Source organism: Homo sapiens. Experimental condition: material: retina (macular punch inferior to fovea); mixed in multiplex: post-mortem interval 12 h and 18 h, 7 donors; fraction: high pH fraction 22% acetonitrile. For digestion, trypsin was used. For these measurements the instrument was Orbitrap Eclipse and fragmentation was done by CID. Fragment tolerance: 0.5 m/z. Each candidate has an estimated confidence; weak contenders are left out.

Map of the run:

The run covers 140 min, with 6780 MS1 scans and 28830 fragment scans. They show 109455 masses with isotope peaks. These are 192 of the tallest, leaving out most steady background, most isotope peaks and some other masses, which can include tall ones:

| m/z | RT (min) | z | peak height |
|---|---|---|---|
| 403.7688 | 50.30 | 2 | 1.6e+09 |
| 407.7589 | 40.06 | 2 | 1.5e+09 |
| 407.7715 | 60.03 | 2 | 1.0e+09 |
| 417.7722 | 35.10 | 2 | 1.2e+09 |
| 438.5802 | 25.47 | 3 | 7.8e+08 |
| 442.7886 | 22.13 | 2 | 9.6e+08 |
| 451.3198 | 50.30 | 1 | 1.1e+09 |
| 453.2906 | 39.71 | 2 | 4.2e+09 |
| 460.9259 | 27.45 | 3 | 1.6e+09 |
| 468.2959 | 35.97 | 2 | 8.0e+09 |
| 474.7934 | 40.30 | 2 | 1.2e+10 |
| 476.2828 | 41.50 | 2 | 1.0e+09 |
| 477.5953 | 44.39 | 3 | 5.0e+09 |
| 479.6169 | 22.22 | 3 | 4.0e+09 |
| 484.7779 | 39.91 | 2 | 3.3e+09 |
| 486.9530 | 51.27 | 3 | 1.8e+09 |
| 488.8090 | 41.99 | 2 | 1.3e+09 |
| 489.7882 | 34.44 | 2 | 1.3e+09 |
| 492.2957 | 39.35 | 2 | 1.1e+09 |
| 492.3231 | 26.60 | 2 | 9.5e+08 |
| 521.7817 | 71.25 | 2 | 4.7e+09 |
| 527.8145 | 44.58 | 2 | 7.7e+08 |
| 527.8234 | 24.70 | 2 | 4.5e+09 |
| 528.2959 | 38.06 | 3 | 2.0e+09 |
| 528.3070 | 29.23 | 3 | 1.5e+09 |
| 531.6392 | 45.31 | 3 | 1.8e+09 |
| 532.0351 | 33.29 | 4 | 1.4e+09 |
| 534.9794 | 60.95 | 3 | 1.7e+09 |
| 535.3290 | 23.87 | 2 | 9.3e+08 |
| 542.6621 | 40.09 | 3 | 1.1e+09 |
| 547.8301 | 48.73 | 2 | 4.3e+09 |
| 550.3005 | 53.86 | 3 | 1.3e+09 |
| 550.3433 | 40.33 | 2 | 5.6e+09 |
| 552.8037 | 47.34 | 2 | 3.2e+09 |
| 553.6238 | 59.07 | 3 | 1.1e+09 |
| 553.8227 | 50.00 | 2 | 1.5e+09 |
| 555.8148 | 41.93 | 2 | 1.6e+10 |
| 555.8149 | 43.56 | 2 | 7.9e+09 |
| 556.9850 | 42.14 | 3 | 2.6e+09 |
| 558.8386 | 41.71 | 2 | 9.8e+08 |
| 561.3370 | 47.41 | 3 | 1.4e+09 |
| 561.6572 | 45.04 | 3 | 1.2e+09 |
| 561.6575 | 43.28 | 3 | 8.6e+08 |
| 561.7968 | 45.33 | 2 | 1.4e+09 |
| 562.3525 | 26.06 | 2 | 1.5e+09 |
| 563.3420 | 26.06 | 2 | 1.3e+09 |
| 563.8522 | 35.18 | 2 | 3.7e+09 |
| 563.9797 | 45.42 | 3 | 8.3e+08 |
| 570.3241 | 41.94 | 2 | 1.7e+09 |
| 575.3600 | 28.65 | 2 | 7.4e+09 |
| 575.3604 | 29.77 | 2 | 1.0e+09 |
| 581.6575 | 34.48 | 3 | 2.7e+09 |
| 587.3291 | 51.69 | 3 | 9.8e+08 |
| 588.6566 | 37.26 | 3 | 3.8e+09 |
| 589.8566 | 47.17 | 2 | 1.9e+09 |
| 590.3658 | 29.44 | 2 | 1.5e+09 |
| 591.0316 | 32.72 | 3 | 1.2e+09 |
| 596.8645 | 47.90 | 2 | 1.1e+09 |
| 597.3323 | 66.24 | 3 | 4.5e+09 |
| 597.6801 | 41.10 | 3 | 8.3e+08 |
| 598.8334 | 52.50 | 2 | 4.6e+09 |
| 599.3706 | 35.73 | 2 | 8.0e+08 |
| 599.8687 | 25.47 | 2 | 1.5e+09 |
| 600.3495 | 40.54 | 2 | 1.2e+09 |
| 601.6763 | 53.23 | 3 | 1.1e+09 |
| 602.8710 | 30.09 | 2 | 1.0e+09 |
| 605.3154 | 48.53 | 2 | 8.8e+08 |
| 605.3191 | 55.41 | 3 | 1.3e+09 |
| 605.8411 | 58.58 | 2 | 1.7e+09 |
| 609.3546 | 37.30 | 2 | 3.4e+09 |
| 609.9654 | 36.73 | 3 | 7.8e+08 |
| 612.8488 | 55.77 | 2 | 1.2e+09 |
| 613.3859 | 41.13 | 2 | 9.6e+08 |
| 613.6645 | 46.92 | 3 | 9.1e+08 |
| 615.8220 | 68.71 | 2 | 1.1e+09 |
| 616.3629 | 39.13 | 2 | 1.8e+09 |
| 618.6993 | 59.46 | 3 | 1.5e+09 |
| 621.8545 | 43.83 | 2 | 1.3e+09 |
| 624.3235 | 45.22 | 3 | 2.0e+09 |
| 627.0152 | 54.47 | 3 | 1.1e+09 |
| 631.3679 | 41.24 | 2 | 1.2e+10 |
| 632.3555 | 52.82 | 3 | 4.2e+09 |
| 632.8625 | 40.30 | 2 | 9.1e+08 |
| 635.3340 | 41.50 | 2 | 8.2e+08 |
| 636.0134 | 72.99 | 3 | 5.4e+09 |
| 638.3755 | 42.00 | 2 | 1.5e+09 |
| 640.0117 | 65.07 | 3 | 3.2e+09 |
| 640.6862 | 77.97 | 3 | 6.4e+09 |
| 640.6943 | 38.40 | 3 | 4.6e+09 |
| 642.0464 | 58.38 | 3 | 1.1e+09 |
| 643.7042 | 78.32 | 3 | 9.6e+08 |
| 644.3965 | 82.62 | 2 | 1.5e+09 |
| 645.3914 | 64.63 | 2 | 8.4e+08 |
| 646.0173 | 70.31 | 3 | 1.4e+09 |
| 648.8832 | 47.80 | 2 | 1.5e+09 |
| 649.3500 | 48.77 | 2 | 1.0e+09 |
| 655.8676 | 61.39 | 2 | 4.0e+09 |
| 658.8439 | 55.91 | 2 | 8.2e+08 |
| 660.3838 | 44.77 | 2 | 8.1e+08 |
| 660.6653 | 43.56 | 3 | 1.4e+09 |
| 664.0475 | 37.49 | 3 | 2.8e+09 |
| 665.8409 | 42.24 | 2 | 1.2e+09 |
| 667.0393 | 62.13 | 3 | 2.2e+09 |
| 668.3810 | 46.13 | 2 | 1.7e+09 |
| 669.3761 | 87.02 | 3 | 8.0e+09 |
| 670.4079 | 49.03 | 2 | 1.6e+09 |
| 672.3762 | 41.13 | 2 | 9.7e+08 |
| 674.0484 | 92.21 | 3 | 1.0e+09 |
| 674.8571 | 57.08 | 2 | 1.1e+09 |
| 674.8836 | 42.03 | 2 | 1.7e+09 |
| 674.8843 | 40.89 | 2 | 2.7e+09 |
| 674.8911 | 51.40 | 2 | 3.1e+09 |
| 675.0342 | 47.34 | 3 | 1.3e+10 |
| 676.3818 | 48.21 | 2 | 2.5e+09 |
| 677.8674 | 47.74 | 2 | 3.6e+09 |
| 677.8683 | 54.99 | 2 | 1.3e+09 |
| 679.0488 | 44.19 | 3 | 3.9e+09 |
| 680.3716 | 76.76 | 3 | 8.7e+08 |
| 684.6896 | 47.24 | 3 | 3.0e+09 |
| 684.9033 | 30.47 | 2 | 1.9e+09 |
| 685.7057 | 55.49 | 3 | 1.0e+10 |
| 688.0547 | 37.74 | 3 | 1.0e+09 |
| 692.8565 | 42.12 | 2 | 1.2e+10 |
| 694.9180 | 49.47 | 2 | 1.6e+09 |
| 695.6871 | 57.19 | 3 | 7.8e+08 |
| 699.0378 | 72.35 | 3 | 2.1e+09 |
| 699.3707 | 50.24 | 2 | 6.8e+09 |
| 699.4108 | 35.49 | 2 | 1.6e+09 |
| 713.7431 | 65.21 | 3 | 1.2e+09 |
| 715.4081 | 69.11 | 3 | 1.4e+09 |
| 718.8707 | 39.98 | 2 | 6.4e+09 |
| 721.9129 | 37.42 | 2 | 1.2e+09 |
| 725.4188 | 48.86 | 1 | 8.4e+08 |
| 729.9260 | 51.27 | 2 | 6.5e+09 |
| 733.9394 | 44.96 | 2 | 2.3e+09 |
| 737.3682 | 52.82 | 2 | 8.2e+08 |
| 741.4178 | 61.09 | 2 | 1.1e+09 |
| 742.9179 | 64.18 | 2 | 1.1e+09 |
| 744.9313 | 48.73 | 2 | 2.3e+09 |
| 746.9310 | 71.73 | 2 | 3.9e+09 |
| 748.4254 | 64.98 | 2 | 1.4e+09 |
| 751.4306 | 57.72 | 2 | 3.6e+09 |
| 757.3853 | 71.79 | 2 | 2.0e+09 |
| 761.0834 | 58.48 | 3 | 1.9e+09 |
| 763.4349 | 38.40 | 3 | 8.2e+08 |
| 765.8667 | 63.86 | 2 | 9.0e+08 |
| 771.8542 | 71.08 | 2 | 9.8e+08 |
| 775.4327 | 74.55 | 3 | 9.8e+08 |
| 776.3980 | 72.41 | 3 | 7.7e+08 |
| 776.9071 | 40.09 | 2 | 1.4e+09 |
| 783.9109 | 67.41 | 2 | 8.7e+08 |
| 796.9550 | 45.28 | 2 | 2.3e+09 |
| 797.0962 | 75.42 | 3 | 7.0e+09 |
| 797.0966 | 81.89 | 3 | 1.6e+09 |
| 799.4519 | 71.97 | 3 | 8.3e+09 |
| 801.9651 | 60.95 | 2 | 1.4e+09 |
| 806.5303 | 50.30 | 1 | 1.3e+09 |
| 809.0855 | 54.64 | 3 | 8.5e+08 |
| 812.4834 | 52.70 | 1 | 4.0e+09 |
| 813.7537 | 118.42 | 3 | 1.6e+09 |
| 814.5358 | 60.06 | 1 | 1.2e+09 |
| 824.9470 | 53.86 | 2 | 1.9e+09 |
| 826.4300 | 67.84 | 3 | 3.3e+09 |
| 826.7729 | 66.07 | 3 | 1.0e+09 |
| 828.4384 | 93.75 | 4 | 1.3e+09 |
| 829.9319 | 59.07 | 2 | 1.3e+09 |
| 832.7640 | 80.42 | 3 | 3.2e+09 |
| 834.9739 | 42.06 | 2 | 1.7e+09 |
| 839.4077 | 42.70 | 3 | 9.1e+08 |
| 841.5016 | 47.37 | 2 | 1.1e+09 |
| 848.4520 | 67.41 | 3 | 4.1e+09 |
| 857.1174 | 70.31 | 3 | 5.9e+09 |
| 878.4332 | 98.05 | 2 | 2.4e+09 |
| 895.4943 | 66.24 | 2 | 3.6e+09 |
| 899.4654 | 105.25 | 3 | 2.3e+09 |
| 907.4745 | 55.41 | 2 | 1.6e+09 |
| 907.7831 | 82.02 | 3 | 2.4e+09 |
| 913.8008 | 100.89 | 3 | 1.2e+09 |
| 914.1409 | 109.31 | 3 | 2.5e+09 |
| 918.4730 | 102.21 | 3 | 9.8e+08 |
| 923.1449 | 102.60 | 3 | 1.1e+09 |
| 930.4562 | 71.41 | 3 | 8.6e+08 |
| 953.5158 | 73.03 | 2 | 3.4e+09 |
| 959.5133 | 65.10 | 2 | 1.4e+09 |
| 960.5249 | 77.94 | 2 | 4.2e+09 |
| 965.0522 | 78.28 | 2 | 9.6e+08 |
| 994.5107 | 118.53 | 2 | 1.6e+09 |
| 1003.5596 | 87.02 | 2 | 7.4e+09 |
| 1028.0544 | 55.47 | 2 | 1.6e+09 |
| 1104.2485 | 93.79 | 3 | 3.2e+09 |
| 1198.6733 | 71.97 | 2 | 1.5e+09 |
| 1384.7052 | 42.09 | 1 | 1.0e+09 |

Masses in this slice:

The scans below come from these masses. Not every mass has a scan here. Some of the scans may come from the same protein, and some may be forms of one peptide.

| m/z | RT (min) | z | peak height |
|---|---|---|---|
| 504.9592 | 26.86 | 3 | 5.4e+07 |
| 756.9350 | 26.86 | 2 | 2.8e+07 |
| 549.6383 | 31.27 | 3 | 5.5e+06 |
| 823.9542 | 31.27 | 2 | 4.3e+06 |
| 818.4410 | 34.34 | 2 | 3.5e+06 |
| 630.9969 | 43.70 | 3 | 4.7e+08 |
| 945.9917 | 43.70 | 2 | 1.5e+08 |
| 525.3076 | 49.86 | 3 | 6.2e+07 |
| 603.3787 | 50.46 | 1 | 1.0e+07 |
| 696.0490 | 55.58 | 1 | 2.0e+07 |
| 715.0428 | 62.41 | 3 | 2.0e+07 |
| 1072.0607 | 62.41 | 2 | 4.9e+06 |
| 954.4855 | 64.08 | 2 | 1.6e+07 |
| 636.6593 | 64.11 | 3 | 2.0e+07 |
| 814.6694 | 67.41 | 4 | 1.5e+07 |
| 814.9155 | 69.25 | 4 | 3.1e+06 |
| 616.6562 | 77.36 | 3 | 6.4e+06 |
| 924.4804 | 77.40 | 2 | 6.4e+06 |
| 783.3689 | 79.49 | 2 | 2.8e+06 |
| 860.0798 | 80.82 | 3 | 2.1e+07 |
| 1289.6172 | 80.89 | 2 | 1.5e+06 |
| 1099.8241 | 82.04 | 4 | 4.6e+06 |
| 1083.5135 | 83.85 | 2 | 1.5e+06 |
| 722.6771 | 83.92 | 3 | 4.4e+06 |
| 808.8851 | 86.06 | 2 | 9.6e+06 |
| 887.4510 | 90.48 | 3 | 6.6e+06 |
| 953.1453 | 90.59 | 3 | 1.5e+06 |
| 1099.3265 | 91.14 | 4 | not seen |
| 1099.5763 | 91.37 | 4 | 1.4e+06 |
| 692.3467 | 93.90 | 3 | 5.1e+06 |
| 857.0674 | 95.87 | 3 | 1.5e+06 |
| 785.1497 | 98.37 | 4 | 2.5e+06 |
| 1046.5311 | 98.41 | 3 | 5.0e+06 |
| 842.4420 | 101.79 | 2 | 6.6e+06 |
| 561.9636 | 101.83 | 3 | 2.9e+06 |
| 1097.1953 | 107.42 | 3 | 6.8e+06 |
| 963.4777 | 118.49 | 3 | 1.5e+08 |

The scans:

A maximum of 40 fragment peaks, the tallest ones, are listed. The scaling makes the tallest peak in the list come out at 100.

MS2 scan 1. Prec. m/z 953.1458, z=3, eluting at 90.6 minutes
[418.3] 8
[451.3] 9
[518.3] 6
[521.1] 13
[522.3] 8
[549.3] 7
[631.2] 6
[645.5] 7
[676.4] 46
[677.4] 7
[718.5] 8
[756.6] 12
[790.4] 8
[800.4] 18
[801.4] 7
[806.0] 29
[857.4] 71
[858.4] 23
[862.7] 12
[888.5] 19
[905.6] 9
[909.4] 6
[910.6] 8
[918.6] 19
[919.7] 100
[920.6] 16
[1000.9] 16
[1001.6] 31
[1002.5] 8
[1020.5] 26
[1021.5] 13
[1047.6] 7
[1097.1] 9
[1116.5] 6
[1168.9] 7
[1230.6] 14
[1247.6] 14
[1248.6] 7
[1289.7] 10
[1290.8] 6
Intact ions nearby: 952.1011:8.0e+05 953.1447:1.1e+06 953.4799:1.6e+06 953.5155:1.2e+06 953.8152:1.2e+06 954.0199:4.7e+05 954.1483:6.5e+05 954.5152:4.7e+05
Leading candidate: (+304.21)-ITAQSIEELC(+47.98)AVNLYGPDAQVDR
Confidence in the match: weak, 40%
Source protein: DNA-dependent protein kinase catalytic subunit (PRKDC, P78527), if the peptide is right
Assigned peaks:
- b1+, 418.3
- b9++, 645.5
- b4+, 718.5
- b11++, 756.6
- y7+, 800.4
- y7+ isotope, 801.4
- b12++, 806.0
- y8+, 857.4
- y8+ isotope, 858.4
- b14-H2O++, 910.6
- b6+, 918.6
- b14++, 919.7
- b15++, 1000.9
- y9+, 1020.5
- y9+ isotope, 1021.5
- b7+, 1047.6
- y10-NH3+, 1116.5
- y11-NH3+, 1230.6
- y11+, 1247.6
- y11+ isotope, 1248.6
- b9+, 1289.7
- b9+ isotope, 1290.8

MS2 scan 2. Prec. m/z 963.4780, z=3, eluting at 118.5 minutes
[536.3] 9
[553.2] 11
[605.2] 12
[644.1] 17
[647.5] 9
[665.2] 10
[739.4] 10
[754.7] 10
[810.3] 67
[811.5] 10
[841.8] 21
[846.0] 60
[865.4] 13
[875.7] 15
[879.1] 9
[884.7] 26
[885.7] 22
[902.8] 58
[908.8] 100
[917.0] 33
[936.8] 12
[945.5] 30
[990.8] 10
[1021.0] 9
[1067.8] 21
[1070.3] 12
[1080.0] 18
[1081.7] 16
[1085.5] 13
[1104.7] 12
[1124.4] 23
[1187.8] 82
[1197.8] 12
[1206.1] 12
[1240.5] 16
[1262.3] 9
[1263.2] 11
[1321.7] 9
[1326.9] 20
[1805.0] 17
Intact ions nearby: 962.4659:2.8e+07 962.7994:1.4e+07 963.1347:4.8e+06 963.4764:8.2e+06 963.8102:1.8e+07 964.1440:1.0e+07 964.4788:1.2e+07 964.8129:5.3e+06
Leading candidate: (+304.21)-LDNYDAPDIANIAISNELFEEAF
Confidence in the match: weak, 60%
Source protein: Clathrin heavy chain 1 (CLTC, Q00610), if the peptide is right
Assigned peaks:
- b3+, 647.5
- b4+ or b12++, 810.3
- b13++, 846.0
- y7+, 884.7
- b14++, 902.8
- b15++, 945.5
- b17++, 1067.8
- y9+, 1085.5
- b18++, 1124.4
- b19++, 1197.8
- b20++, 1262.3
- b9+, 1321.7
- b21++, 1326.9

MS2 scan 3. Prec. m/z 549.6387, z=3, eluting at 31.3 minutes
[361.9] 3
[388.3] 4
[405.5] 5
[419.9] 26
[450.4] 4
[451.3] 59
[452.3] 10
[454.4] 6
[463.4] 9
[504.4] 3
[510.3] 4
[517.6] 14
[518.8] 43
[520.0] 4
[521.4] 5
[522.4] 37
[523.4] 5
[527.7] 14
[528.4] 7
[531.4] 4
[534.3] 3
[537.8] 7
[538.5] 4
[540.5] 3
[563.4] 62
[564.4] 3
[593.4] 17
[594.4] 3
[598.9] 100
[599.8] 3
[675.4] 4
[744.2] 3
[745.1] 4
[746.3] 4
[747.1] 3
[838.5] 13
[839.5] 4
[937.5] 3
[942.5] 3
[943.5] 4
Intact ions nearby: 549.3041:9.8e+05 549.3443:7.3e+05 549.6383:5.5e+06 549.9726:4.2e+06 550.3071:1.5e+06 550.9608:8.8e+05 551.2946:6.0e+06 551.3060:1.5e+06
Leading candidate: (+304.21)-AQGNYSEAAK(+304.21)
Confidence in the match: very strong, 99%
Source protein: Clathrin heavy chain 1 (CLTC, Q00610)
Assigned peaks:
- b5++, 419.9
- y1+, 451.3
- y1+ isotope, 452.3
- b6++, 463.4
- b7-H2O++, 518.8
- y2+, 522.4
- y2+ isotope, 523.4
- b7++, 527.7
- b8++, 563.4
- y3+, 593.4
- y3+ isotope, 594.4
- b9++, 598.9
- b4+, 675.4
- b5+, 838.5
- b5+ isotope, 839.5

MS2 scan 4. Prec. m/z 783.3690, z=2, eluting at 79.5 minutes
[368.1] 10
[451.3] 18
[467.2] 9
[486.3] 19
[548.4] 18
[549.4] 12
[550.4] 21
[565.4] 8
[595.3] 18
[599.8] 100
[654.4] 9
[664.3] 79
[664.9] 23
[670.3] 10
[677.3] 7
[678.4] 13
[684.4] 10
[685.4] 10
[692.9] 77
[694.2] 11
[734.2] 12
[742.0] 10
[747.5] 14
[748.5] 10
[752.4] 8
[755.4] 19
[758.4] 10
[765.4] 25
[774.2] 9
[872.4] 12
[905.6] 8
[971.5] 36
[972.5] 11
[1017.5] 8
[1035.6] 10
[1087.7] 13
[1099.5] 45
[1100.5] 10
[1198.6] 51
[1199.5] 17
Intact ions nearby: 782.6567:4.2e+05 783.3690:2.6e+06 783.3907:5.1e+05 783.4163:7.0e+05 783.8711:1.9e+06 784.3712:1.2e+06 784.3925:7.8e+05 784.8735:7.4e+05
Leading candidate: (+304.21)-FMC(+57.02)EVQVEGY
Confidence in the match: strong, 90%
Source protein: ATP-dependent RNA helicase A (DHX9, Q08211)
Assigned peaks:
- y3+, 368.1
- y4+, 467.2
- b2-H2O+, 565.4
- y5+, 595.3
- y6-NH3+, 677.3
- y6+, 694.2
- parent-H2O++, 774.2
- b4+, 872.4
- b5+, 971.5
- b5+ isotope, 972.5
- b6+, 1099.5
- b6+ isotope, 1100.5
- b7+, 1198.6
- b7+ isotope, 1199.5

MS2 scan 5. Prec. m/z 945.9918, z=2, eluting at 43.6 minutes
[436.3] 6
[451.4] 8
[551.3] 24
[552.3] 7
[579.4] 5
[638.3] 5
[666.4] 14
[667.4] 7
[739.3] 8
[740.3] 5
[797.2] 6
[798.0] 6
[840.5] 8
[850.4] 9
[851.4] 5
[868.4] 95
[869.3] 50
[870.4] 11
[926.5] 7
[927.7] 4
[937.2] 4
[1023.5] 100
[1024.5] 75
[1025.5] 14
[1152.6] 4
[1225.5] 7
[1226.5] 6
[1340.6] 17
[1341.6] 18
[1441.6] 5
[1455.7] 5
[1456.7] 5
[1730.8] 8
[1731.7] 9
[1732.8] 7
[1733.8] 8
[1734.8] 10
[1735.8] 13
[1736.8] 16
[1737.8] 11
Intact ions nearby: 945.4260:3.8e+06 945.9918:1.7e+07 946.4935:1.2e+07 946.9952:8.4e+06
Leading candidate: (+304.21)-MDSTEPPYSQK(+304.21)
Confidence in the match: very strong, 99%
Source protein: Elongation factor 1-alpha 1 (EEF1A1, P68104) (or a close relative)
Assigned peaks:
- b1+, 436.3
- y1+, 451.4
- b2+, 551.3
- b2+ isotope, 552.3
- y2+, 579.4
- b3+, 638.3
- y3+, 666.4
- y3+ isotope, 667.4
- b4+, 739.3
- a5+, 840.5
- b5-H2O+, 850.4
- b5+, 868.4
- b5+ isotope, 869.3
- y5+, 926.5
- y5+ isotope, 927.7
- y6+, 1023.5
- y6+ isotope, 1024.5
- y7+, 1152.6
- b8+, 1225.5
- b8+ isotope, 1226.5
- y9+, 1340.6
- y9+ isotope, 1341.6
- y10+, 1455.7
- y10+ isotope, 1456.7

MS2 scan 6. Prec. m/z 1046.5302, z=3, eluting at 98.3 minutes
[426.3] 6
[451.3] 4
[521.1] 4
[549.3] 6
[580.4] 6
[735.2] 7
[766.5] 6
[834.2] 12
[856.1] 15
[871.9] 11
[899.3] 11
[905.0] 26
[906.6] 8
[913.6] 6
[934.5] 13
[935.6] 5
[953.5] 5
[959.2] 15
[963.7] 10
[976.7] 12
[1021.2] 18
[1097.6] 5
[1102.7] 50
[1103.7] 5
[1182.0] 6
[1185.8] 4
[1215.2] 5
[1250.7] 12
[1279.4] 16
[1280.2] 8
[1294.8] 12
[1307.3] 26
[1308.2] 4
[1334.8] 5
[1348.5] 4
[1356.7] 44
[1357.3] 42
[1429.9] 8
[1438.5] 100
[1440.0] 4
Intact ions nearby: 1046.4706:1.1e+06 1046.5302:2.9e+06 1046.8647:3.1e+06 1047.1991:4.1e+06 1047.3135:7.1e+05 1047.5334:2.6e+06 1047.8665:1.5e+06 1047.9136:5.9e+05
Leading candidate: (+304.21)-DQAVAVQHSVEEITDNYPQAIVYPF
Confidence in the match: strong, 90%
Source protein: DNA-dependent protein kinase catalytic subunit (PRKDC, P78527)
Assigned peaks:
- y3+, 426.3
- b11++, 735.2
- b13++, 856.1
- b14++, 906.6
- y8+, 934.5
- y8+ isotope, 935.6
- b15++, 963.7
- b16++, 1021.2
- y9+, 1097.6
- b17++, 1102.7
- b19++, 1215.2
- b20++, 1250.7
- b21++, 1307.3
- b22++, 1356.7
- b23++, 1438.5

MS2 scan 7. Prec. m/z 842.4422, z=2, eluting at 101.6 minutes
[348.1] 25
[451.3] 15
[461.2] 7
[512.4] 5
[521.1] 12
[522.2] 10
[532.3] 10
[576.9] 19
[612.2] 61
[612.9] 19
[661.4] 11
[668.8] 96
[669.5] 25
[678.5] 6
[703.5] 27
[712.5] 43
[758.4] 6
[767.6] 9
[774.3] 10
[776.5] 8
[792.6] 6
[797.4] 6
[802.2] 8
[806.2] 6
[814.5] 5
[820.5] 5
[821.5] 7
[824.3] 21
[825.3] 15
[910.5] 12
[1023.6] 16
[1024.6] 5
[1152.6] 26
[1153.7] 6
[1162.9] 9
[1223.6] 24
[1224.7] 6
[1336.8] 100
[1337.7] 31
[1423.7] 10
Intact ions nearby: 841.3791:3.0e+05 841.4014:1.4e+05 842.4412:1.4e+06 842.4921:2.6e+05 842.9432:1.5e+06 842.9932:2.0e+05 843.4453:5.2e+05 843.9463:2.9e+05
Leading candidate: (+304.21)-FESEILEAISQN
Confidence in the match: very strong, 99%
Source protein: ATP-dependent RNA helicase A (DHX9, Q08211)
Assigned peaks:
- y3+, 348.1
- y4+, 461.2
- y5+, 532.3
- y6+, 661.4
- y7+, 774.3
- b4+, 797.4
- b5+, 910.5
- b6+, 1023.6
- b6+ isotope, 1024.6
- b7+, 1152.6
- b7+ isotope, 1153.7
- b8+, 1223.6
- b8+ isotope, 1224.7
- b9+, 1336.8
- b9+ isotope, 1337.7
- b10+, 1423.7

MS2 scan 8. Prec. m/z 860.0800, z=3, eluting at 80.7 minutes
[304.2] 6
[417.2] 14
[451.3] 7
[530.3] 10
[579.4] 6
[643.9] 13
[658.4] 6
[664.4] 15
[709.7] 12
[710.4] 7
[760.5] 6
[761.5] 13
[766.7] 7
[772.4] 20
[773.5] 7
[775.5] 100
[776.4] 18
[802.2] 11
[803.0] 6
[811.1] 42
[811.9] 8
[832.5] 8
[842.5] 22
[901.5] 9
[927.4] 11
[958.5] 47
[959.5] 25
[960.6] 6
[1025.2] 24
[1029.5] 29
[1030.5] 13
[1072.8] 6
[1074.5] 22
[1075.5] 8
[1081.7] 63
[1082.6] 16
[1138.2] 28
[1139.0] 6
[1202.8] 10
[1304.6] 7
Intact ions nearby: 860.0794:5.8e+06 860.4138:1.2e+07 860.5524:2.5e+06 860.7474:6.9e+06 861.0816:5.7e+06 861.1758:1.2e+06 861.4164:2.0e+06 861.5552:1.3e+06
Leading candidate: (+304.21)-LC(+57.02)YDAFTENMAGENQLLER
Confidence in the match: very strong, 99%
Source protein: DNA-dependent protein kinase catalytic subunit (PRKDC, P78527)
Assigned peaks:
- y2+, 304.2
- y3+, 417.2
- y7++, 451.3
- y4+, 530.3
- y5+, 658.4
- b9++, 709.7
- y6+, 772.4
- y6+ isotope, 773.5
- b10++, 775.5
- b11++, 811.1
- y7+, 901.5
- b5+, 927.4
- y8+, 958.5
- y8+ isotope, 959.5
- b15++, 1025.2
- y9+, 1029.5
- y9+ isotope, 1030.5
- b6+, 1074.5
- b6+ isotope, 1075.5
- b16++, 1081.7
- b17++, 1138.2
- b18++, 1202.8
- b8+, 1304.6

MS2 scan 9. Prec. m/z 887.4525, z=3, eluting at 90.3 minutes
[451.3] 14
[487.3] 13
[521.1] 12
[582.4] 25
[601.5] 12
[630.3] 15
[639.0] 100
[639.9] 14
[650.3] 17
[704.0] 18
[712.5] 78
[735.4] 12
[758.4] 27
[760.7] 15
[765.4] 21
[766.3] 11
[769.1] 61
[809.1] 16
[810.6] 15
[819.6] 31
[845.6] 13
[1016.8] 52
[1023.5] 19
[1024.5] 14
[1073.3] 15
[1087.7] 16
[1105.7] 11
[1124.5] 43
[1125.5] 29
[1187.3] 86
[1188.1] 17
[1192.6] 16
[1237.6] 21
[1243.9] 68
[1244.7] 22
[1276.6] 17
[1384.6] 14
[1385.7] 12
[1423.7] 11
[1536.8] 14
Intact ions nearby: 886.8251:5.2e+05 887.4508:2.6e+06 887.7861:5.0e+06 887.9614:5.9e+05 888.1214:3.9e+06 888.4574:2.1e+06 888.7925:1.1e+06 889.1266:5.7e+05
Leading candidate: (+304.21)-SVN(+0.98)ESLNNLFITEEDYQALR
Confidence in the match: moderate, 75%
Could also be: (+304.21)-SVNESLN(+0.98)NLFITEEDYQALR (very weak, 5%)
Source protein: Clathrin heavy chain 1 (CLTC, Q00610), if the peptide is right
Assigned peaks under the best match:
- y4+, 487.3
- b8++, 582.4
- b9++, 639.0
- y5+, 650.3
- b10++, 712.5
- b4+, 735.4
- y6+, 765.4
- y6+ isotope, 766.3
- b11++, 769.1
- b12-H2O++, 810.6
- b12++, 819.6
- y8+, 1023.5
- y8+ isotope, 1024.5
- b16++, 1087.7
- y9+, 1124.5
- y9+ isotope, 1125.5
- b18++, 1187.3
- y10+, 1237.6
- b19++, 1243.9
- b9+, 1276.6
- y11+, 1384.6
- y11+ isotope, 1385.7
- b10+, 1423.7
- b11+, 1536.8

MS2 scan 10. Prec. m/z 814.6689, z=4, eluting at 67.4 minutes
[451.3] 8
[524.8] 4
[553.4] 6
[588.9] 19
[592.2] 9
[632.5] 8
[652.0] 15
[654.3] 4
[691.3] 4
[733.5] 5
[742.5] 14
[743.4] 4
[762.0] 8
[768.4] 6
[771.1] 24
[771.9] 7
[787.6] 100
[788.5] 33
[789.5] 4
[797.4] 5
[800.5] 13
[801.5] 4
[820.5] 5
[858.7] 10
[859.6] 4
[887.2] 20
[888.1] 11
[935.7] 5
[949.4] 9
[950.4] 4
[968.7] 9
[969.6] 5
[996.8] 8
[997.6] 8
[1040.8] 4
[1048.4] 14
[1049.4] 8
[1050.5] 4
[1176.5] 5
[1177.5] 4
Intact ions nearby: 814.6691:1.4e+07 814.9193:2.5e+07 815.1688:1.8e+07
Leading candidate: (+304.21)-AENNSEVGASGYGVPGPTWDRGAN(+0.98)LK(+304.21)
Confidence in the match: very weak, 35%
Source protein: ATP-dependent RNA helicase A (DHX9, Q08211), if the peptide is right
Assigned peaks:
- y1+, 451.3
- b9++, 588.9
- b12++, 742.5
- b13-H2O++, 762.0
- b13++, 771.1
- y13++, 858.7
- y14++, 887.2
- b6+, 949.4
- b6+ isotope, 950.4
- y15++, 968.7
- y17++, 1040.8
- b7+, 1048.4
- b7+ isotope, 1049.4
- b9+, 1176.5
- b9+ isotope, 1177.5

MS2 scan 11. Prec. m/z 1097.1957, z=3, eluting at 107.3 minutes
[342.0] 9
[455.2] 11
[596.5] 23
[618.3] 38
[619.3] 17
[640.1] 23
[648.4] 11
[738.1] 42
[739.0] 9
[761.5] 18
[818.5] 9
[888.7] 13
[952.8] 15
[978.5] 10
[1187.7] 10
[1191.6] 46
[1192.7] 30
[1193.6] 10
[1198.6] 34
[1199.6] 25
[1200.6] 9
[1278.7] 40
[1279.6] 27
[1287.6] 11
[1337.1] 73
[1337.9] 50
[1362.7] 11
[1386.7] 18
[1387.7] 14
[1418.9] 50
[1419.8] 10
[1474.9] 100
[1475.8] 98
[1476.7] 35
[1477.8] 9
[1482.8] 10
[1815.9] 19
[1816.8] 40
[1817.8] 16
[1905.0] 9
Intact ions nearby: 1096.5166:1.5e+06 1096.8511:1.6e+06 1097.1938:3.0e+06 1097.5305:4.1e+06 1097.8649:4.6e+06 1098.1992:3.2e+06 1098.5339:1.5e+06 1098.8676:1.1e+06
Leading candidate: (+304.21)-EDVLGC(+57.02)NVSPVPGFQPQDESLVYLC(+57.02)Y
Confidence in the match: strong, 90%
Source protein: BOS complex subunit NOMO1 (NOMO1, Q15155) (or a close relative)
Assigned peaks:
- y2+, 342.0
- y3+, 455.2
- b8++, 596.5
- y4+, 618.3
- y4+ isotope, 619.3
- b9++, 640.1
- b3+, 648.4
- b11++, 738.1
- b4+, 761.5
- b5+, 818.5
- b14++, 888.7
- b15++, 952.8
- b6+, 978.5
- b8+, 1191.6
- b8+ isotope, 1192.7
- b9+, 1278.7
- b9+ isotope, 1279.6
- b21++, 1287.6
- b22++, 1337.1
- y11+, 1386.7
- y11+ isotope, 1387.7
- b24++ or b11+, 1474.9
- y15+, 1815.9

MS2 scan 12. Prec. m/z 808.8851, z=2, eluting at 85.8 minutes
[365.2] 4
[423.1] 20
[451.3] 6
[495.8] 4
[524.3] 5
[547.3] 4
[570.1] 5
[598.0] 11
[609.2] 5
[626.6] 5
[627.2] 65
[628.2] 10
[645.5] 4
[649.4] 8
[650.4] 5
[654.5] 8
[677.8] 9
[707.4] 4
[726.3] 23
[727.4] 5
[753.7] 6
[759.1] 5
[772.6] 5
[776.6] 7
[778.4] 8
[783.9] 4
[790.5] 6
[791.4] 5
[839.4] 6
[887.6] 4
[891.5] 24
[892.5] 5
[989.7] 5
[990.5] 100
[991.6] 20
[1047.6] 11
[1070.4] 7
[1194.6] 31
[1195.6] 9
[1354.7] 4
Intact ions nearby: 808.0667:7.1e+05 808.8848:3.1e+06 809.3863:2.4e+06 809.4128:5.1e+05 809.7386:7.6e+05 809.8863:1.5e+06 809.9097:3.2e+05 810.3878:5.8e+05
Leading candidate: (+304.21)-EIC(+57.02)ALVGFC(+57.02)DE
Confidence in the match: very strong, 99%
Source protein: Prosaposin (PSAP, P07602)
Assigned peaks:
- y3+, 423.1
- b2+, 547.3
- y4+, 570.1
- y5-H2O+, 609.2
- y5+, 627.2
- y5+ isotope, 628.2
- b3+, 707.4
- y6+, 726.3
- y6+ isotope, 727.4
- b4+, 778.4
- y7+, 839.4
- b5+, 891.5
- b6+, 990.5
- b6+ isotope, 991.6
- b7+, 1047.6
- y9+, 1070.4
- b8+, 1194.6
- b8+ isotope, 1195.6
- b9+, 1354.7

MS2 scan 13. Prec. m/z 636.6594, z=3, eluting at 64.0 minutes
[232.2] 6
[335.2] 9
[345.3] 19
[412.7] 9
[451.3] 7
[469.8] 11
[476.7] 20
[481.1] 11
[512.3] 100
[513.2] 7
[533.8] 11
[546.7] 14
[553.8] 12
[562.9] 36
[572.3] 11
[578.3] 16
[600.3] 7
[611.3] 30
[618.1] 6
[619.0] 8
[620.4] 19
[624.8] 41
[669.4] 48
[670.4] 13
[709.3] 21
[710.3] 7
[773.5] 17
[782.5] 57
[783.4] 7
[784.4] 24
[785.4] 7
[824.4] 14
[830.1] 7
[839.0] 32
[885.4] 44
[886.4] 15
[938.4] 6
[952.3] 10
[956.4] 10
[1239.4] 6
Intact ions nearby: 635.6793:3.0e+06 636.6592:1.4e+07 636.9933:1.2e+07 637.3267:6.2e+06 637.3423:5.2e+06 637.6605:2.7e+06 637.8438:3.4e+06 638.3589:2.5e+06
Leading candidate: (+304.21)-C(+57.02)LMDQATDPNILGR
Confidence in the match: very strong, 99%
Source protein: DNA-dependent protein kinase catalytic subunit (PRKDC, P78527)
Assigned peaks:
- y2+, 232.2
- y6++, 335.2
- y3+, 345.3
- b4++, 412.7
- y9-H2O++, 469.8
- b5++, 476.7
- b6++, 512.3
- y10-H2O++, 533.8
- b7-H2O++, 553.8
- b7++, 562.9
- y5+, 572.3
- b2+, 578.3
- y11++, 600.3
- b8-H2O++, 611.3
- b8++, 620.4
- y6+, 669.4
- y6+ isotope, 670.4
- b3+, 709.3
- b3+ isotope, 710.3
- b11-H2O++, 773.5
- b11++, 782.5
- y7+, 784.4
- y7+ isotope, 785.4
- b4+, 824.4
- b12-H2O++, 830.1
- b12++, 839.0
- y8+, 885.4
- y8+ isotope, 886.4
- y9-H2O+, 938.4
- b5+, 952.3
- y9+, 956.4
- b8+, 1239.4

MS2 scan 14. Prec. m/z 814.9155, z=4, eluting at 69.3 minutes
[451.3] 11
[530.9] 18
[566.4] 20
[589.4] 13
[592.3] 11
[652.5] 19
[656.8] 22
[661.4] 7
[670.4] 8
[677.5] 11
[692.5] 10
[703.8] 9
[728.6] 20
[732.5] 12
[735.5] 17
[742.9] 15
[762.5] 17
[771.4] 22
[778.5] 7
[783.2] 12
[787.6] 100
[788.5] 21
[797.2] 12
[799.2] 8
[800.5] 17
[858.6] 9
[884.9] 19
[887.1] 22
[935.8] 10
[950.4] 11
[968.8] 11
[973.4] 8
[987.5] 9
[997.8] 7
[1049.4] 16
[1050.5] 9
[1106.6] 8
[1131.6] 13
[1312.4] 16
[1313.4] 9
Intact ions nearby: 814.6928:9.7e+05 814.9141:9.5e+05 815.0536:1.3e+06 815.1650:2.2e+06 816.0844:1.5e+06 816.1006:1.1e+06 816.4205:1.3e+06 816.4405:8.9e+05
Leading candidate: (+304.21)-AEN(+0.98)NSEVGASGYGVPGPTWDRGAN(+0.98)LK(+304.21)
Confidence in the match: very weak, 35%
Could also be: (+304.21)-AENN(+0.98)SEVGASGYGVPGPTWDRGAN(+0.98)LK(+304.21) (very weak, 30%); (+304.21)-AENN(+0.98)SEVGASGYGVPGPTWDR(+0.98)GANLK(+304.21) (very weak, 10%); (+304.21)-AEN(+0.98)NSEVGASGYGVPGPTWDR(+0.98)GANLK(+304.21) (very weak, 10%)
Source protein: ATP-dependent RNA helicase A (DHX9, Q08211)
Assigned peaks under the best match:
- y1+, 451.3
- a3+, 592.3
- b13-H2O++, 762.5
- b13++, 771.4
- y13++, 858.6
- y14++, 887.1
- b6+, 950.4
- y15++, 968.8
- b7+, 1049.4
- b7+ isotope, 1050.5
- b8+, 1106.6

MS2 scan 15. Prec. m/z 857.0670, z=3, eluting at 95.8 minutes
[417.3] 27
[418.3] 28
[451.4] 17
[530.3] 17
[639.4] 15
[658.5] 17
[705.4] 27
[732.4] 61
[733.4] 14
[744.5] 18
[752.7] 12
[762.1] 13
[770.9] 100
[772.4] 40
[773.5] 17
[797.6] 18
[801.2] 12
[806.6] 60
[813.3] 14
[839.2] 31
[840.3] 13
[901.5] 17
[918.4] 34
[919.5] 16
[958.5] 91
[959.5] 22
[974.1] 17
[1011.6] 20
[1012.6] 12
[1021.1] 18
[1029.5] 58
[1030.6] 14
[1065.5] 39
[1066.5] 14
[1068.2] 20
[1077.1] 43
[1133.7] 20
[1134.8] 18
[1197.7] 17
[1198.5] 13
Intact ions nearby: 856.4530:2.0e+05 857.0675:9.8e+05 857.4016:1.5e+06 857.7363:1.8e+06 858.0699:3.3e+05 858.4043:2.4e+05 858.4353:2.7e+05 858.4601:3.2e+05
Compared with scan 8, the neutral mass is about 9.04 Da lighter. Shared peaks include that scan's y3+, y4+, y5+, y6+, y7+, y7++, y8+ and y9+. Moved by the same mass, divided by the ion's charge: that scan's b5+ to 918.4, b6+ to 1065.5, b9++ to 705.4, b10++ to 770.9, b11++ to 806.6.
Leading candidate: (+304.21)-LC(+47.98)YDAFTENMAGENQLLER
Confidence in the match: strong, 85%
Source protein: DNA-dependent protein kinase catalytic subunit (PRKDC, P78527)
Assigned peaks:
- y3+, 417.3
- b1+, 418.3
- y7++, 451.4
- y4+, 530.3
- y5+, 658.5
- b9++, 705.4
- b3+, 732.4
- b3+ isotope, 733.4
- b10-H2O++, 762.1
- b10++, 770.9
- y6+, 772.4
- y6+ isotope, 773.5
- b11-H2O++, 797.6
- b11++, 806.6
- y7+, 901.5
- b5+, 918.4
- y8+, 958.5
- y8+ isotope, 959.5
- b15-H2O++, 1011.6
- y9+, 1029.5
- y9+ isotope, 1030.6
- b6+, 1065.5
- b6+ isotope, 1066.5
- b16-H2O++ or y18-NH3++, 1068.2
- b17++, 1133.7

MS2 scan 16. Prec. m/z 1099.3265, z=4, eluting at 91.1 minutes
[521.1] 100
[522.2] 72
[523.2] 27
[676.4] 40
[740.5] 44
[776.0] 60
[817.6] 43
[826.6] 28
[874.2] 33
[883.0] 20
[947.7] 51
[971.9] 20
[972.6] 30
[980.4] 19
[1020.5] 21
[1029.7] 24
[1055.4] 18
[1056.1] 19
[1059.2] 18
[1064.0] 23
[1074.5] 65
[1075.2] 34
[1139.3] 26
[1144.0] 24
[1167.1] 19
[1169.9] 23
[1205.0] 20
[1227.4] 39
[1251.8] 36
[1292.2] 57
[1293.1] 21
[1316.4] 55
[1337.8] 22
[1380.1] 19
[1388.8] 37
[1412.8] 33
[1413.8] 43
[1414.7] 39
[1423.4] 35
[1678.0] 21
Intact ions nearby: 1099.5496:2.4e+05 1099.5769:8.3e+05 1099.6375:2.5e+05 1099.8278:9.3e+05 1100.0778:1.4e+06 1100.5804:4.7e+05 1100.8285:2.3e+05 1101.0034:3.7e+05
Leading candidate: (+304.21)-K(+304.21)EEQEVQATLESEEVDLNAGLHGNWTLENAK(+304.21)
Confidence in the match: strong, 90%
Source protein: ATP-dependent RNA helicase A (DHX9, Q08211)
Assigned peaks:
- b6++, 676.4
- b7++, 740.5
- b8++, 776.0
- b9++, 826.6
- b10++, 883.0
- b11++, 947.7
- y15++, 971.9
- y24+++, 972.6
- b13++, 1055.4
- b25+++, 1139.3
- b15++, 1169.9
- b16++, 1227.4

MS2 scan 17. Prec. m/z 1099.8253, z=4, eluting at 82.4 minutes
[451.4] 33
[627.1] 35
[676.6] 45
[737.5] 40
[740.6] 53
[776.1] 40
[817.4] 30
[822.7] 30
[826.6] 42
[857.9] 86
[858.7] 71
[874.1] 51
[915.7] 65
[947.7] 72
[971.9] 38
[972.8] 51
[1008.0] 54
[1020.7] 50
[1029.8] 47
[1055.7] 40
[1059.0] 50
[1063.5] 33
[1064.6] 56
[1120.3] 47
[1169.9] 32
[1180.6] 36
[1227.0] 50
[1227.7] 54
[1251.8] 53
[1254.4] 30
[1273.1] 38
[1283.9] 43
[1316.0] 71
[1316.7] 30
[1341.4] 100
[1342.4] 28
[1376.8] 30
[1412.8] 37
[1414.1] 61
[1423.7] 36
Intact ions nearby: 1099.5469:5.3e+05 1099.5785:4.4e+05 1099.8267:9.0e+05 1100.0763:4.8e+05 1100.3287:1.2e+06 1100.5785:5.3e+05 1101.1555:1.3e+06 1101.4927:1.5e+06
Leading candidate: (+304.21)-K(+304.21)EEQEVQATLESEEVDLN(+0.98)AGLHGNWTLENAK(+304.21) isolated at M+1
Confidence in the match: strong, 85%
Source protein: ATP-dependent RNA helicase A (DHX9, Q08211)
Assigned peaks:
- y1+, 451.4
- b5++, 627.1
- b6++, 676.6
- b1+, 737.5
- b7++, 740.6
- b8++, 776.1
- b9-H2O++, 817.4
- y12++, 822.7
- b9++, 826.6
- y22+++ or y14++, 915.7
- b11++, 947.7
- y15++, 971.9
- b22+++ or y16-H2O++, 1020.7
- y16++, 1029.8
- b13++, 1055.7
- b14++, 1120.3
- b15++, 1169.9
- b16++, 1227.0
- y20++, 1251.8
- b28+++, 1254.4
- b17++, 1283.9
- y21++ or b30+++, 1316.0
- b18++, 1341.4
- b19++, 1376.8

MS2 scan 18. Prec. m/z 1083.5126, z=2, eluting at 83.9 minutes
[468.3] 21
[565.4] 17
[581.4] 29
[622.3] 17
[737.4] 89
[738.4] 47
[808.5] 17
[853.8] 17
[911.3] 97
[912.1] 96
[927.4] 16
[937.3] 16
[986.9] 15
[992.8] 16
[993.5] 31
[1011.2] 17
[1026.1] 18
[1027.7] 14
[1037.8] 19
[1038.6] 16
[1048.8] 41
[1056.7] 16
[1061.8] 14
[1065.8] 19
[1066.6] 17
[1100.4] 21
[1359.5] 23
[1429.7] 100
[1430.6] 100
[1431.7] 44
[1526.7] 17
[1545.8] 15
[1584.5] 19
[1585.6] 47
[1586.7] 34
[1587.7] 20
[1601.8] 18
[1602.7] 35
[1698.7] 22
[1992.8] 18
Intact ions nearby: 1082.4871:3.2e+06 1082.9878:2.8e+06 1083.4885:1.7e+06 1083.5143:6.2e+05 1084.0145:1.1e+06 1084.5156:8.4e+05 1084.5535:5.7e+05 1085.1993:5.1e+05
Leading candidate: (+304.21)-MEGN(+0.98)AEESTLFC(+57.02)FAVR
Confidence in the match: strong, 90%
Source protein: Clathrin heavy chain 1 (CLTC, Q00610)
Assigned peaks:
- b2+, 565.4
- b3+, 622.3
- b4+, 737.4
- b4+ isotope, 738.4
- b5+, 808.5
- b6+, 937.3
- y9+, 1100.4
- y12+, 1429.7
- y12+ isotope, 1430.6
- y13-H2O+, 1526.7
- y14+, 1601.8

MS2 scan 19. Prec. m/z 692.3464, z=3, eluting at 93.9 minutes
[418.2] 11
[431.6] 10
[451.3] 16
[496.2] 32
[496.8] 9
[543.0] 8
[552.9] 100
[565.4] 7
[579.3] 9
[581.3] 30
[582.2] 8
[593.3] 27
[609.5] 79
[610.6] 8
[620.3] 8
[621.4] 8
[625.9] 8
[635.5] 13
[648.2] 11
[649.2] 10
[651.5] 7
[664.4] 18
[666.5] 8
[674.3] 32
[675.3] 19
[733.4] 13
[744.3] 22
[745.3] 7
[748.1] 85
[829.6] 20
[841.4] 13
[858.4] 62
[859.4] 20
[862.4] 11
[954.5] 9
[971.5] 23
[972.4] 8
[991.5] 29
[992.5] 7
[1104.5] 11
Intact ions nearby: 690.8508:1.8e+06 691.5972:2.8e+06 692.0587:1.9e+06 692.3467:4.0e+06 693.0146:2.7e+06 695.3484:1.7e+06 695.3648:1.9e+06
Leading candidate: (+304.21)-ADELEELINYYQDR
Confidence in the match: very strong, 99%
Source protein: Clathrin heavy chain 1 (CLTC, Q00610)
Assigned peaks:
- y3+, 418.2
- b6++, 496.2
- y8++, 543.0
- b7++, 552.9
- y4+, 581.3
- y4+ isotope, 582.2
- b8++, 609.5
- b3+, 620.3
- b9++, 666.5
- b4+, 733.4
- y5+, 744.3
- y5+ isotope, 745.3
- b10++, 748.1
- b11++, 829.6
- y6-NH3+ or y13-H2O++, 841.4
- y6+, 858.4
- y6+ isotope, 859.4
- b5+, 862.4
- y7-NH3+, 954.5
- y7+, 971.5
- y7+ isotope, 972.4
- b6+, 991.5
- b6+ isotope, 992.5
- b7+, 1104.5

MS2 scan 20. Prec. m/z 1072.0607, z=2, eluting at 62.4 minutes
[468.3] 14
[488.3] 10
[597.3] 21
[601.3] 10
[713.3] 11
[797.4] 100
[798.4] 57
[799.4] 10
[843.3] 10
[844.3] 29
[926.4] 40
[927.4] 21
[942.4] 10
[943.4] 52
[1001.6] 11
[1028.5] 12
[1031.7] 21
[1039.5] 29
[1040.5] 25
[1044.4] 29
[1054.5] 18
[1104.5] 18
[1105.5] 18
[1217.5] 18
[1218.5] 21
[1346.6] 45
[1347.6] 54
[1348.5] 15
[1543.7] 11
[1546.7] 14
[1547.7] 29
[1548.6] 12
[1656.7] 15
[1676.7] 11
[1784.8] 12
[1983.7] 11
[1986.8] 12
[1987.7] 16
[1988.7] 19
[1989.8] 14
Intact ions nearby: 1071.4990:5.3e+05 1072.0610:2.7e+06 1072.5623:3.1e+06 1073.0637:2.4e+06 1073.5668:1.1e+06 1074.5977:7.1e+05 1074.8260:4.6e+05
Leading candidate: (+304.21)-YESLELC(+47.98)RPVLQQGR
Confidence in the match: strong, 85%
Source protein: Clathrin heavy chain 1 (CLTC, Q00610)
Assigned peaks:
- b1+, 468.3
- y4+, 488.3
- b2+, 597.3
- y5+, 601.3
- y7+ or b4+, 797.4
- b5+, 926.4
- b5+ isotope, 927.4
- b6+, 1039.5
- y9+, 1104.5
- y10+, 1217.5
- y11+ or b8+, 1346.6
- y13+, 1546.7

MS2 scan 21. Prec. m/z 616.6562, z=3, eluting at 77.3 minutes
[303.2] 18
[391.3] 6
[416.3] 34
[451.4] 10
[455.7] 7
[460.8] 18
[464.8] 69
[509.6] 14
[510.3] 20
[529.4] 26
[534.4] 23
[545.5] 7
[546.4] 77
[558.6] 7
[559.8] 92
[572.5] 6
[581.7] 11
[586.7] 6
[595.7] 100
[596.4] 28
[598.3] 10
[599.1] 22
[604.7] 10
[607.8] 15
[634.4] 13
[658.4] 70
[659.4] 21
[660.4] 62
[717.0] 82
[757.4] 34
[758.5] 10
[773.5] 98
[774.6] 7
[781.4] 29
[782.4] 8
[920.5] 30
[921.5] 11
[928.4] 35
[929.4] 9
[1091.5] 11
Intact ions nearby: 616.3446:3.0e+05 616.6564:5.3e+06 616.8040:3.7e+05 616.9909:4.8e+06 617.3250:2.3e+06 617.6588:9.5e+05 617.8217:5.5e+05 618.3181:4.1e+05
Leading candidate: (+304.21)-DVDFM(+15.99)YVELIQR
Confidence in the match: very strong, 99%
Source protein: DNA-dependent protein kinase catalytic subunit (PRKDC, P78527)
Assigned peaks:
- y2+, 303.2
- b4++, 391.3
- y3+, 416.3
- y7++, 460.8
- b5++, 464.8
- y4+, 529.4
- y8++, 534.4
- b6++, 546.4
- b7-H2O++, 586.7
- b7++, 595.7
- y9++, 607.8
- b3+, 634.4
- y5+, 658.4
- y5+ isotope, 659.4
- b8++, 660.4
- b9++, 717.0
- y6+, 757.4
- y6+ isotope, 758.5
- b10++, 773.5
- b4+, 781.4
- b4+ isotope, 782.4
- y7+, 920.5
- y7+ isotope, 921.5
- b5+, 928.4
- b5+ isotope, 929.4
- b6+, 1091.5

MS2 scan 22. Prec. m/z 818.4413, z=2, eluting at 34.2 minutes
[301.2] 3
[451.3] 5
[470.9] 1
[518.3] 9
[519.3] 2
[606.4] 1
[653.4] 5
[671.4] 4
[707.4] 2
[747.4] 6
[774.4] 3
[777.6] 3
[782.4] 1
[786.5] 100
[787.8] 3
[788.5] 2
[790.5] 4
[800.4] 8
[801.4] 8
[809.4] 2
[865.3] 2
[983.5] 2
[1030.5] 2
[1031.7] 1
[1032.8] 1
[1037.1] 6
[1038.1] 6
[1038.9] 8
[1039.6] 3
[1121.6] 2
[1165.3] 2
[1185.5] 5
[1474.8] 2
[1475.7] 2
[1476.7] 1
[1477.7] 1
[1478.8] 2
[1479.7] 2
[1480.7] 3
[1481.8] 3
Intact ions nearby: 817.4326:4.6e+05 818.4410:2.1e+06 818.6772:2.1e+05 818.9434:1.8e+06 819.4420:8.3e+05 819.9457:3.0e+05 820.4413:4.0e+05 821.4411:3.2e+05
Leading candidate: (+304.21)-STLTM(+15.99)ESDK(+304.21)
Confidence in the match: moderate, 80%
Source protein: Clathrin heavy chain 1 (CLTC, Q00610) (or a close relative), if the peptide is right
Assigned peaks:
- y1+, 451.3
- b3+, 606.4
- y3+, 653.4
- b4+, 707.4
- b6+, 983.5
- b8+, 1185.5

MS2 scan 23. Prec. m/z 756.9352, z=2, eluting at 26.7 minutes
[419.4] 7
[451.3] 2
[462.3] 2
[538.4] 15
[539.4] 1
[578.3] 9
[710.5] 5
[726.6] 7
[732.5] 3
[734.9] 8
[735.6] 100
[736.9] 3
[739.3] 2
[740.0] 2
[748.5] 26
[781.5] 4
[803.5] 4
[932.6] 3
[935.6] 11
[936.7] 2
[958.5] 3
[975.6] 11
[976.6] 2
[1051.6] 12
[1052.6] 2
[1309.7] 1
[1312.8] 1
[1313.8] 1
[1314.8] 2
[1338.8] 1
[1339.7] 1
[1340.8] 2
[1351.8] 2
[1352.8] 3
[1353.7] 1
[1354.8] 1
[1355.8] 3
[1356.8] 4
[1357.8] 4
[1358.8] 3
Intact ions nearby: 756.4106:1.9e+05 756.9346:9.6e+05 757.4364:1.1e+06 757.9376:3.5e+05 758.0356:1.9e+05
Leading candidate: (+304.21)-R(+0.98)GNVAGDSK(+304.21)
Confidence in the match: strong, 85%
Source protein: Elongation factor 1-alpha 1 (EEF1A1, P68104) (or a close relative)
Assigned peaks:
- y1+, 451.3
- y2+, 538.4
- y2+ isotope, 539.4
- y4+, 710.5
- b4+, 732.5
- y5+, 781.5
- b5+, 803.5
- b7-NH3+, 958.5
- b7+, 975.6
- y8+, 1051.6
- y8+ isotope, 1052.6

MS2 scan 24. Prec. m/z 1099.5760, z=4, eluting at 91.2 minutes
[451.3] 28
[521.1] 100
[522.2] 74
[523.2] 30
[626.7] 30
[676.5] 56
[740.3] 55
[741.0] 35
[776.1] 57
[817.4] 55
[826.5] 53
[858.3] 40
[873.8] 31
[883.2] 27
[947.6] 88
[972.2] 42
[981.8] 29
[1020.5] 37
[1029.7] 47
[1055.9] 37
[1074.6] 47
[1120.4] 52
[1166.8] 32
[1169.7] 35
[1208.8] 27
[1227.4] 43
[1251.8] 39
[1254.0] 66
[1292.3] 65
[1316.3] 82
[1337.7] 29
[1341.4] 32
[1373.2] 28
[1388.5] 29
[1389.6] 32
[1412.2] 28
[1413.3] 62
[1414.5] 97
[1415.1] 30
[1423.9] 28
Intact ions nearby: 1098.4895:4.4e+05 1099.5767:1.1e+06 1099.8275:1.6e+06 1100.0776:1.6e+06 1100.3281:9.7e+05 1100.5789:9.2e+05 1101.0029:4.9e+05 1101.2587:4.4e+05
Compared with scan 16, the neutral mass is about 1.00 Da heavier. Shared peaks include scan 16's b8++, b9++, b10++, b11++, b13++, b15++, b16++ and y15++.
Leading candidate: (+304.21)-K(+304.21)EEQEVQATLESEEVDLNAGLHGNWTLEN(+0.98)AK(+304.21)
Confidence in the match: moderate, 80%
Could also be: (+304.21)-K(+304.21)EEQEVQATLESEEVDLNAGLHGN(+0.98)WTLENAK(+304.21) (very weak, 10%)
Source protein: ATP-dependent RNA helicase A (DHX9, Q08211)
Assigned peaks under the best match:
- y1+, 451.3
- b6++, 676.5
- b8++, 776.1
- b9++, 826.5
- b10++, 883.2
- b11++, 947.6
- y15++, 972.2
- y16++, 1029.7
- b13++, 1055.9
- b14++, 1120.4
- y7+, 1166.8
- b15++, 1169.7
- b16++, 1227.4
- y20++, 1251.8
- b28+++, 1254.0
- b29+++, 1292.3
- y21++, 1316.3
- y9+, 1337.7

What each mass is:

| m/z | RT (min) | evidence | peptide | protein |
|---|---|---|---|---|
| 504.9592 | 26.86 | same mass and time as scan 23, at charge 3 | (+304.21)-R(+0.98)GNVAGDSK(+304.21) | EEF1A1 (or a close relative) |
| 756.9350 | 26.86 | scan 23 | (+304.21)-R(+0.98)GNVAGDSK(+304.21) | EEF1A1 (or a close relative) |
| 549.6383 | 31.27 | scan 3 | (+304.21)-AQGNYSEAAK(+304.21) | CLTC |
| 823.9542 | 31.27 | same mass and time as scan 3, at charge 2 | (+304.21)-AQGNYSEAAK(+304.21) | CLTC |
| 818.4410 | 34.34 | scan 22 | (+304.21)-STLTM(+15.99)ESDK(+304.21) (uncertain) | CLTC (or a close relative), if the peptide is right |
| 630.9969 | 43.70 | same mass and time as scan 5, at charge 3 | (+304.21)-MDSTEPPYSQK(+304.21) | EEF1A1 (or a close relative) |
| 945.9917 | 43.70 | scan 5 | (+304.21)-MDSTEPPYSQK(+304.21) | EEF1A1 (or a close relative) |
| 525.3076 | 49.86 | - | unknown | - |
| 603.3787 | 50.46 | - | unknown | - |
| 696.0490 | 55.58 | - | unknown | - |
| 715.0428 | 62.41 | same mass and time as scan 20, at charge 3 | (+304.21)-YESLELC(+47.98)RPVLQQGR | CLTC |
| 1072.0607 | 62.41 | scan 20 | (+304.21)-YESLELC(+47.98)RPVLQQGR | CLTC |
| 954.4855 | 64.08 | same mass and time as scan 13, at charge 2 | (+304.21)-C(+57.02)LMDQATDPNILGR | PRKDC |
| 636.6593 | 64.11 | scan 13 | (+304.21)-C(+57.02)LMDQATDPNILGR | PRKDC |
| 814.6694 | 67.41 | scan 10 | (+304.21)-AENNSEVGASGYGVPGPTWDRGAN(+0.98)LK(+304.21) (only a guess) | DHX9, if the peptide is right |
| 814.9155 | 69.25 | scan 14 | (+304.21)-AEN(+0.98)NSEVGASGYGVPGPTWDRGAN(+0.98)LK(+304.21) (site uncertain) | DHX9 |
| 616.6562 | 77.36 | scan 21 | (+304.21)-DVDFM(+15.99)YVELIQR | PRKDC |
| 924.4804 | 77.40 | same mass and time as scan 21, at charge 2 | (+304.21)-DVDFM(+15.99)YVELIQR | PRKDC |
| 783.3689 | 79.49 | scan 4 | (+304.21)-FMC(+57.02)EVQVEGY | DHX9 |
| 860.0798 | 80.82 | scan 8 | (+304.21)-LC(+57.02)YDAFTENMAGENQLLER | PRKDC |
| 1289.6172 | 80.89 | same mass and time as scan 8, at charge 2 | (+304.21)-LC(+57.02)YDAFTENMAGENQLLER | PRKDC |
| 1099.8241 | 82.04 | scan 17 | (+304.21)-K(+304.21)EEQEVQATLESEEVDLN(+0.98)AGLHGNWTLENAK(+304.21) isolated at M+1 | DHX9 |
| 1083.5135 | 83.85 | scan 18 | (+304.21)-MEGN(+0.98)AEESTLFC(+57.02)FAVR | CLTC |
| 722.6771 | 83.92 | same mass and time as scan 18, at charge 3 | (+304.21)-MEGN(+0.98)AEESTLFC(+57.02)FAVR | CLTC |
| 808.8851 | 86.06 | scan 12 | (+304.21)-EIC(+57.02)ALVGFC(+57.02)DE | PSAP |
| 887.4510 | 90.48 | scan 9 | (+304.21)-SVN(+0.98)ESLNNLFITEEDYQALR (uncertain) | CLTC, if the peptide is right |
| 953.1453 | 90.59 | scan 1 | (+304.21)-ITAQSIEELC(+47.98)AVNLYGPDAQVDR (only a guess) | PRKDC, if the peptide is right |
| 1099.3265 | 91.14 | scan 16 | (+304.21)-K(+304.21)EEQEVQATLESEEVDLNAGLHGNWTLENAK(+304.21) | DHX9 |
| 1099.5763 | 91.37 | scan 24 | (+304.21)-K(+304.21)EEQEVQATLESEEVDLNAGLHGNWTLEN(+0.98)AK(+304.21) (site uncertain) | DHX9 |
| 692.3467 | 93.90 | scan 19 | (+304.21)-ADELEELINYYQDR | CLTC |
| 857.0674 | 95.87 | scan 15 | (+304.21)-LC(+47.98)YDAFTENMAGENQLLER | PRKDC |
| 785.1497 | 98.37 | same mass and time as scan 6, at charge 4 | (+304.21)-DQAVAVQHSVEEITDNYPQAIVYPF | PRKDC |
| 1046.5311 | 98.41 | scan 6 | (+304.21)-DQAVAVQHSVEEITDNYPQAIVYPF | PRKDC |
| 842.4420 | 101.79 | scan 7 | (+304.21)-FESEILEAISQN | DHX9 |
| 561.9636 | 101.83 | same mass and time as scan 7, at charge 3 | (+304.21)-FESEILEAISQN | DHX9 |
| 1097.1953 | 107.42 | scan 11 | (+304.21)-EDVLGC(+57.02)NVSPVPGFQPQDESLVYLC(+57.02)Y | NOMO1 (or a close relative) |
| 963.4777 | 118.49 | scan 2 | (+304.21)-LDNYDAPDIANIAISNELFEEAF (uncertain) | CLTC, if the peptide is right |

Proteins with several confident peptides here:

- Scans 3, 18, 19 and 20: 4 peptides of Clathrin heavy chain 1 (CLTC, Q00610). These scans cover residues 206-221, 373-382, 430-444 and 1280-1293 of its 1675 residues. Scans 2, 9 and 22 may belong here too.
- Scans 4, 7, 14, 16, 17 and 24: 4 peptides of ATP-dependent RNA helicase A (DHX9, Q08211). These scans cover residues 34-43, 121-146, 152-182 and 393-404 of its 1270 residues. Scan 10 may belong here too.
- Scans 5 and 23: 2 peptides of Elongation factor 1-alpha 1 (EEF1A1, P68104). These scans cover residues 155-165 and 322-330 of its 462 residues. Each could also come from a close relative.
- Scans 6, 8, 13, 15 and 21: 4 peptides of DNA-dependent protein kinase catalytic subunit (PRKDC, P78527). These scans cover residues 380-391, 1918-1936, 3509-3533 and 4106-4119 of its 4128 residues. Scan 1 may belong here too.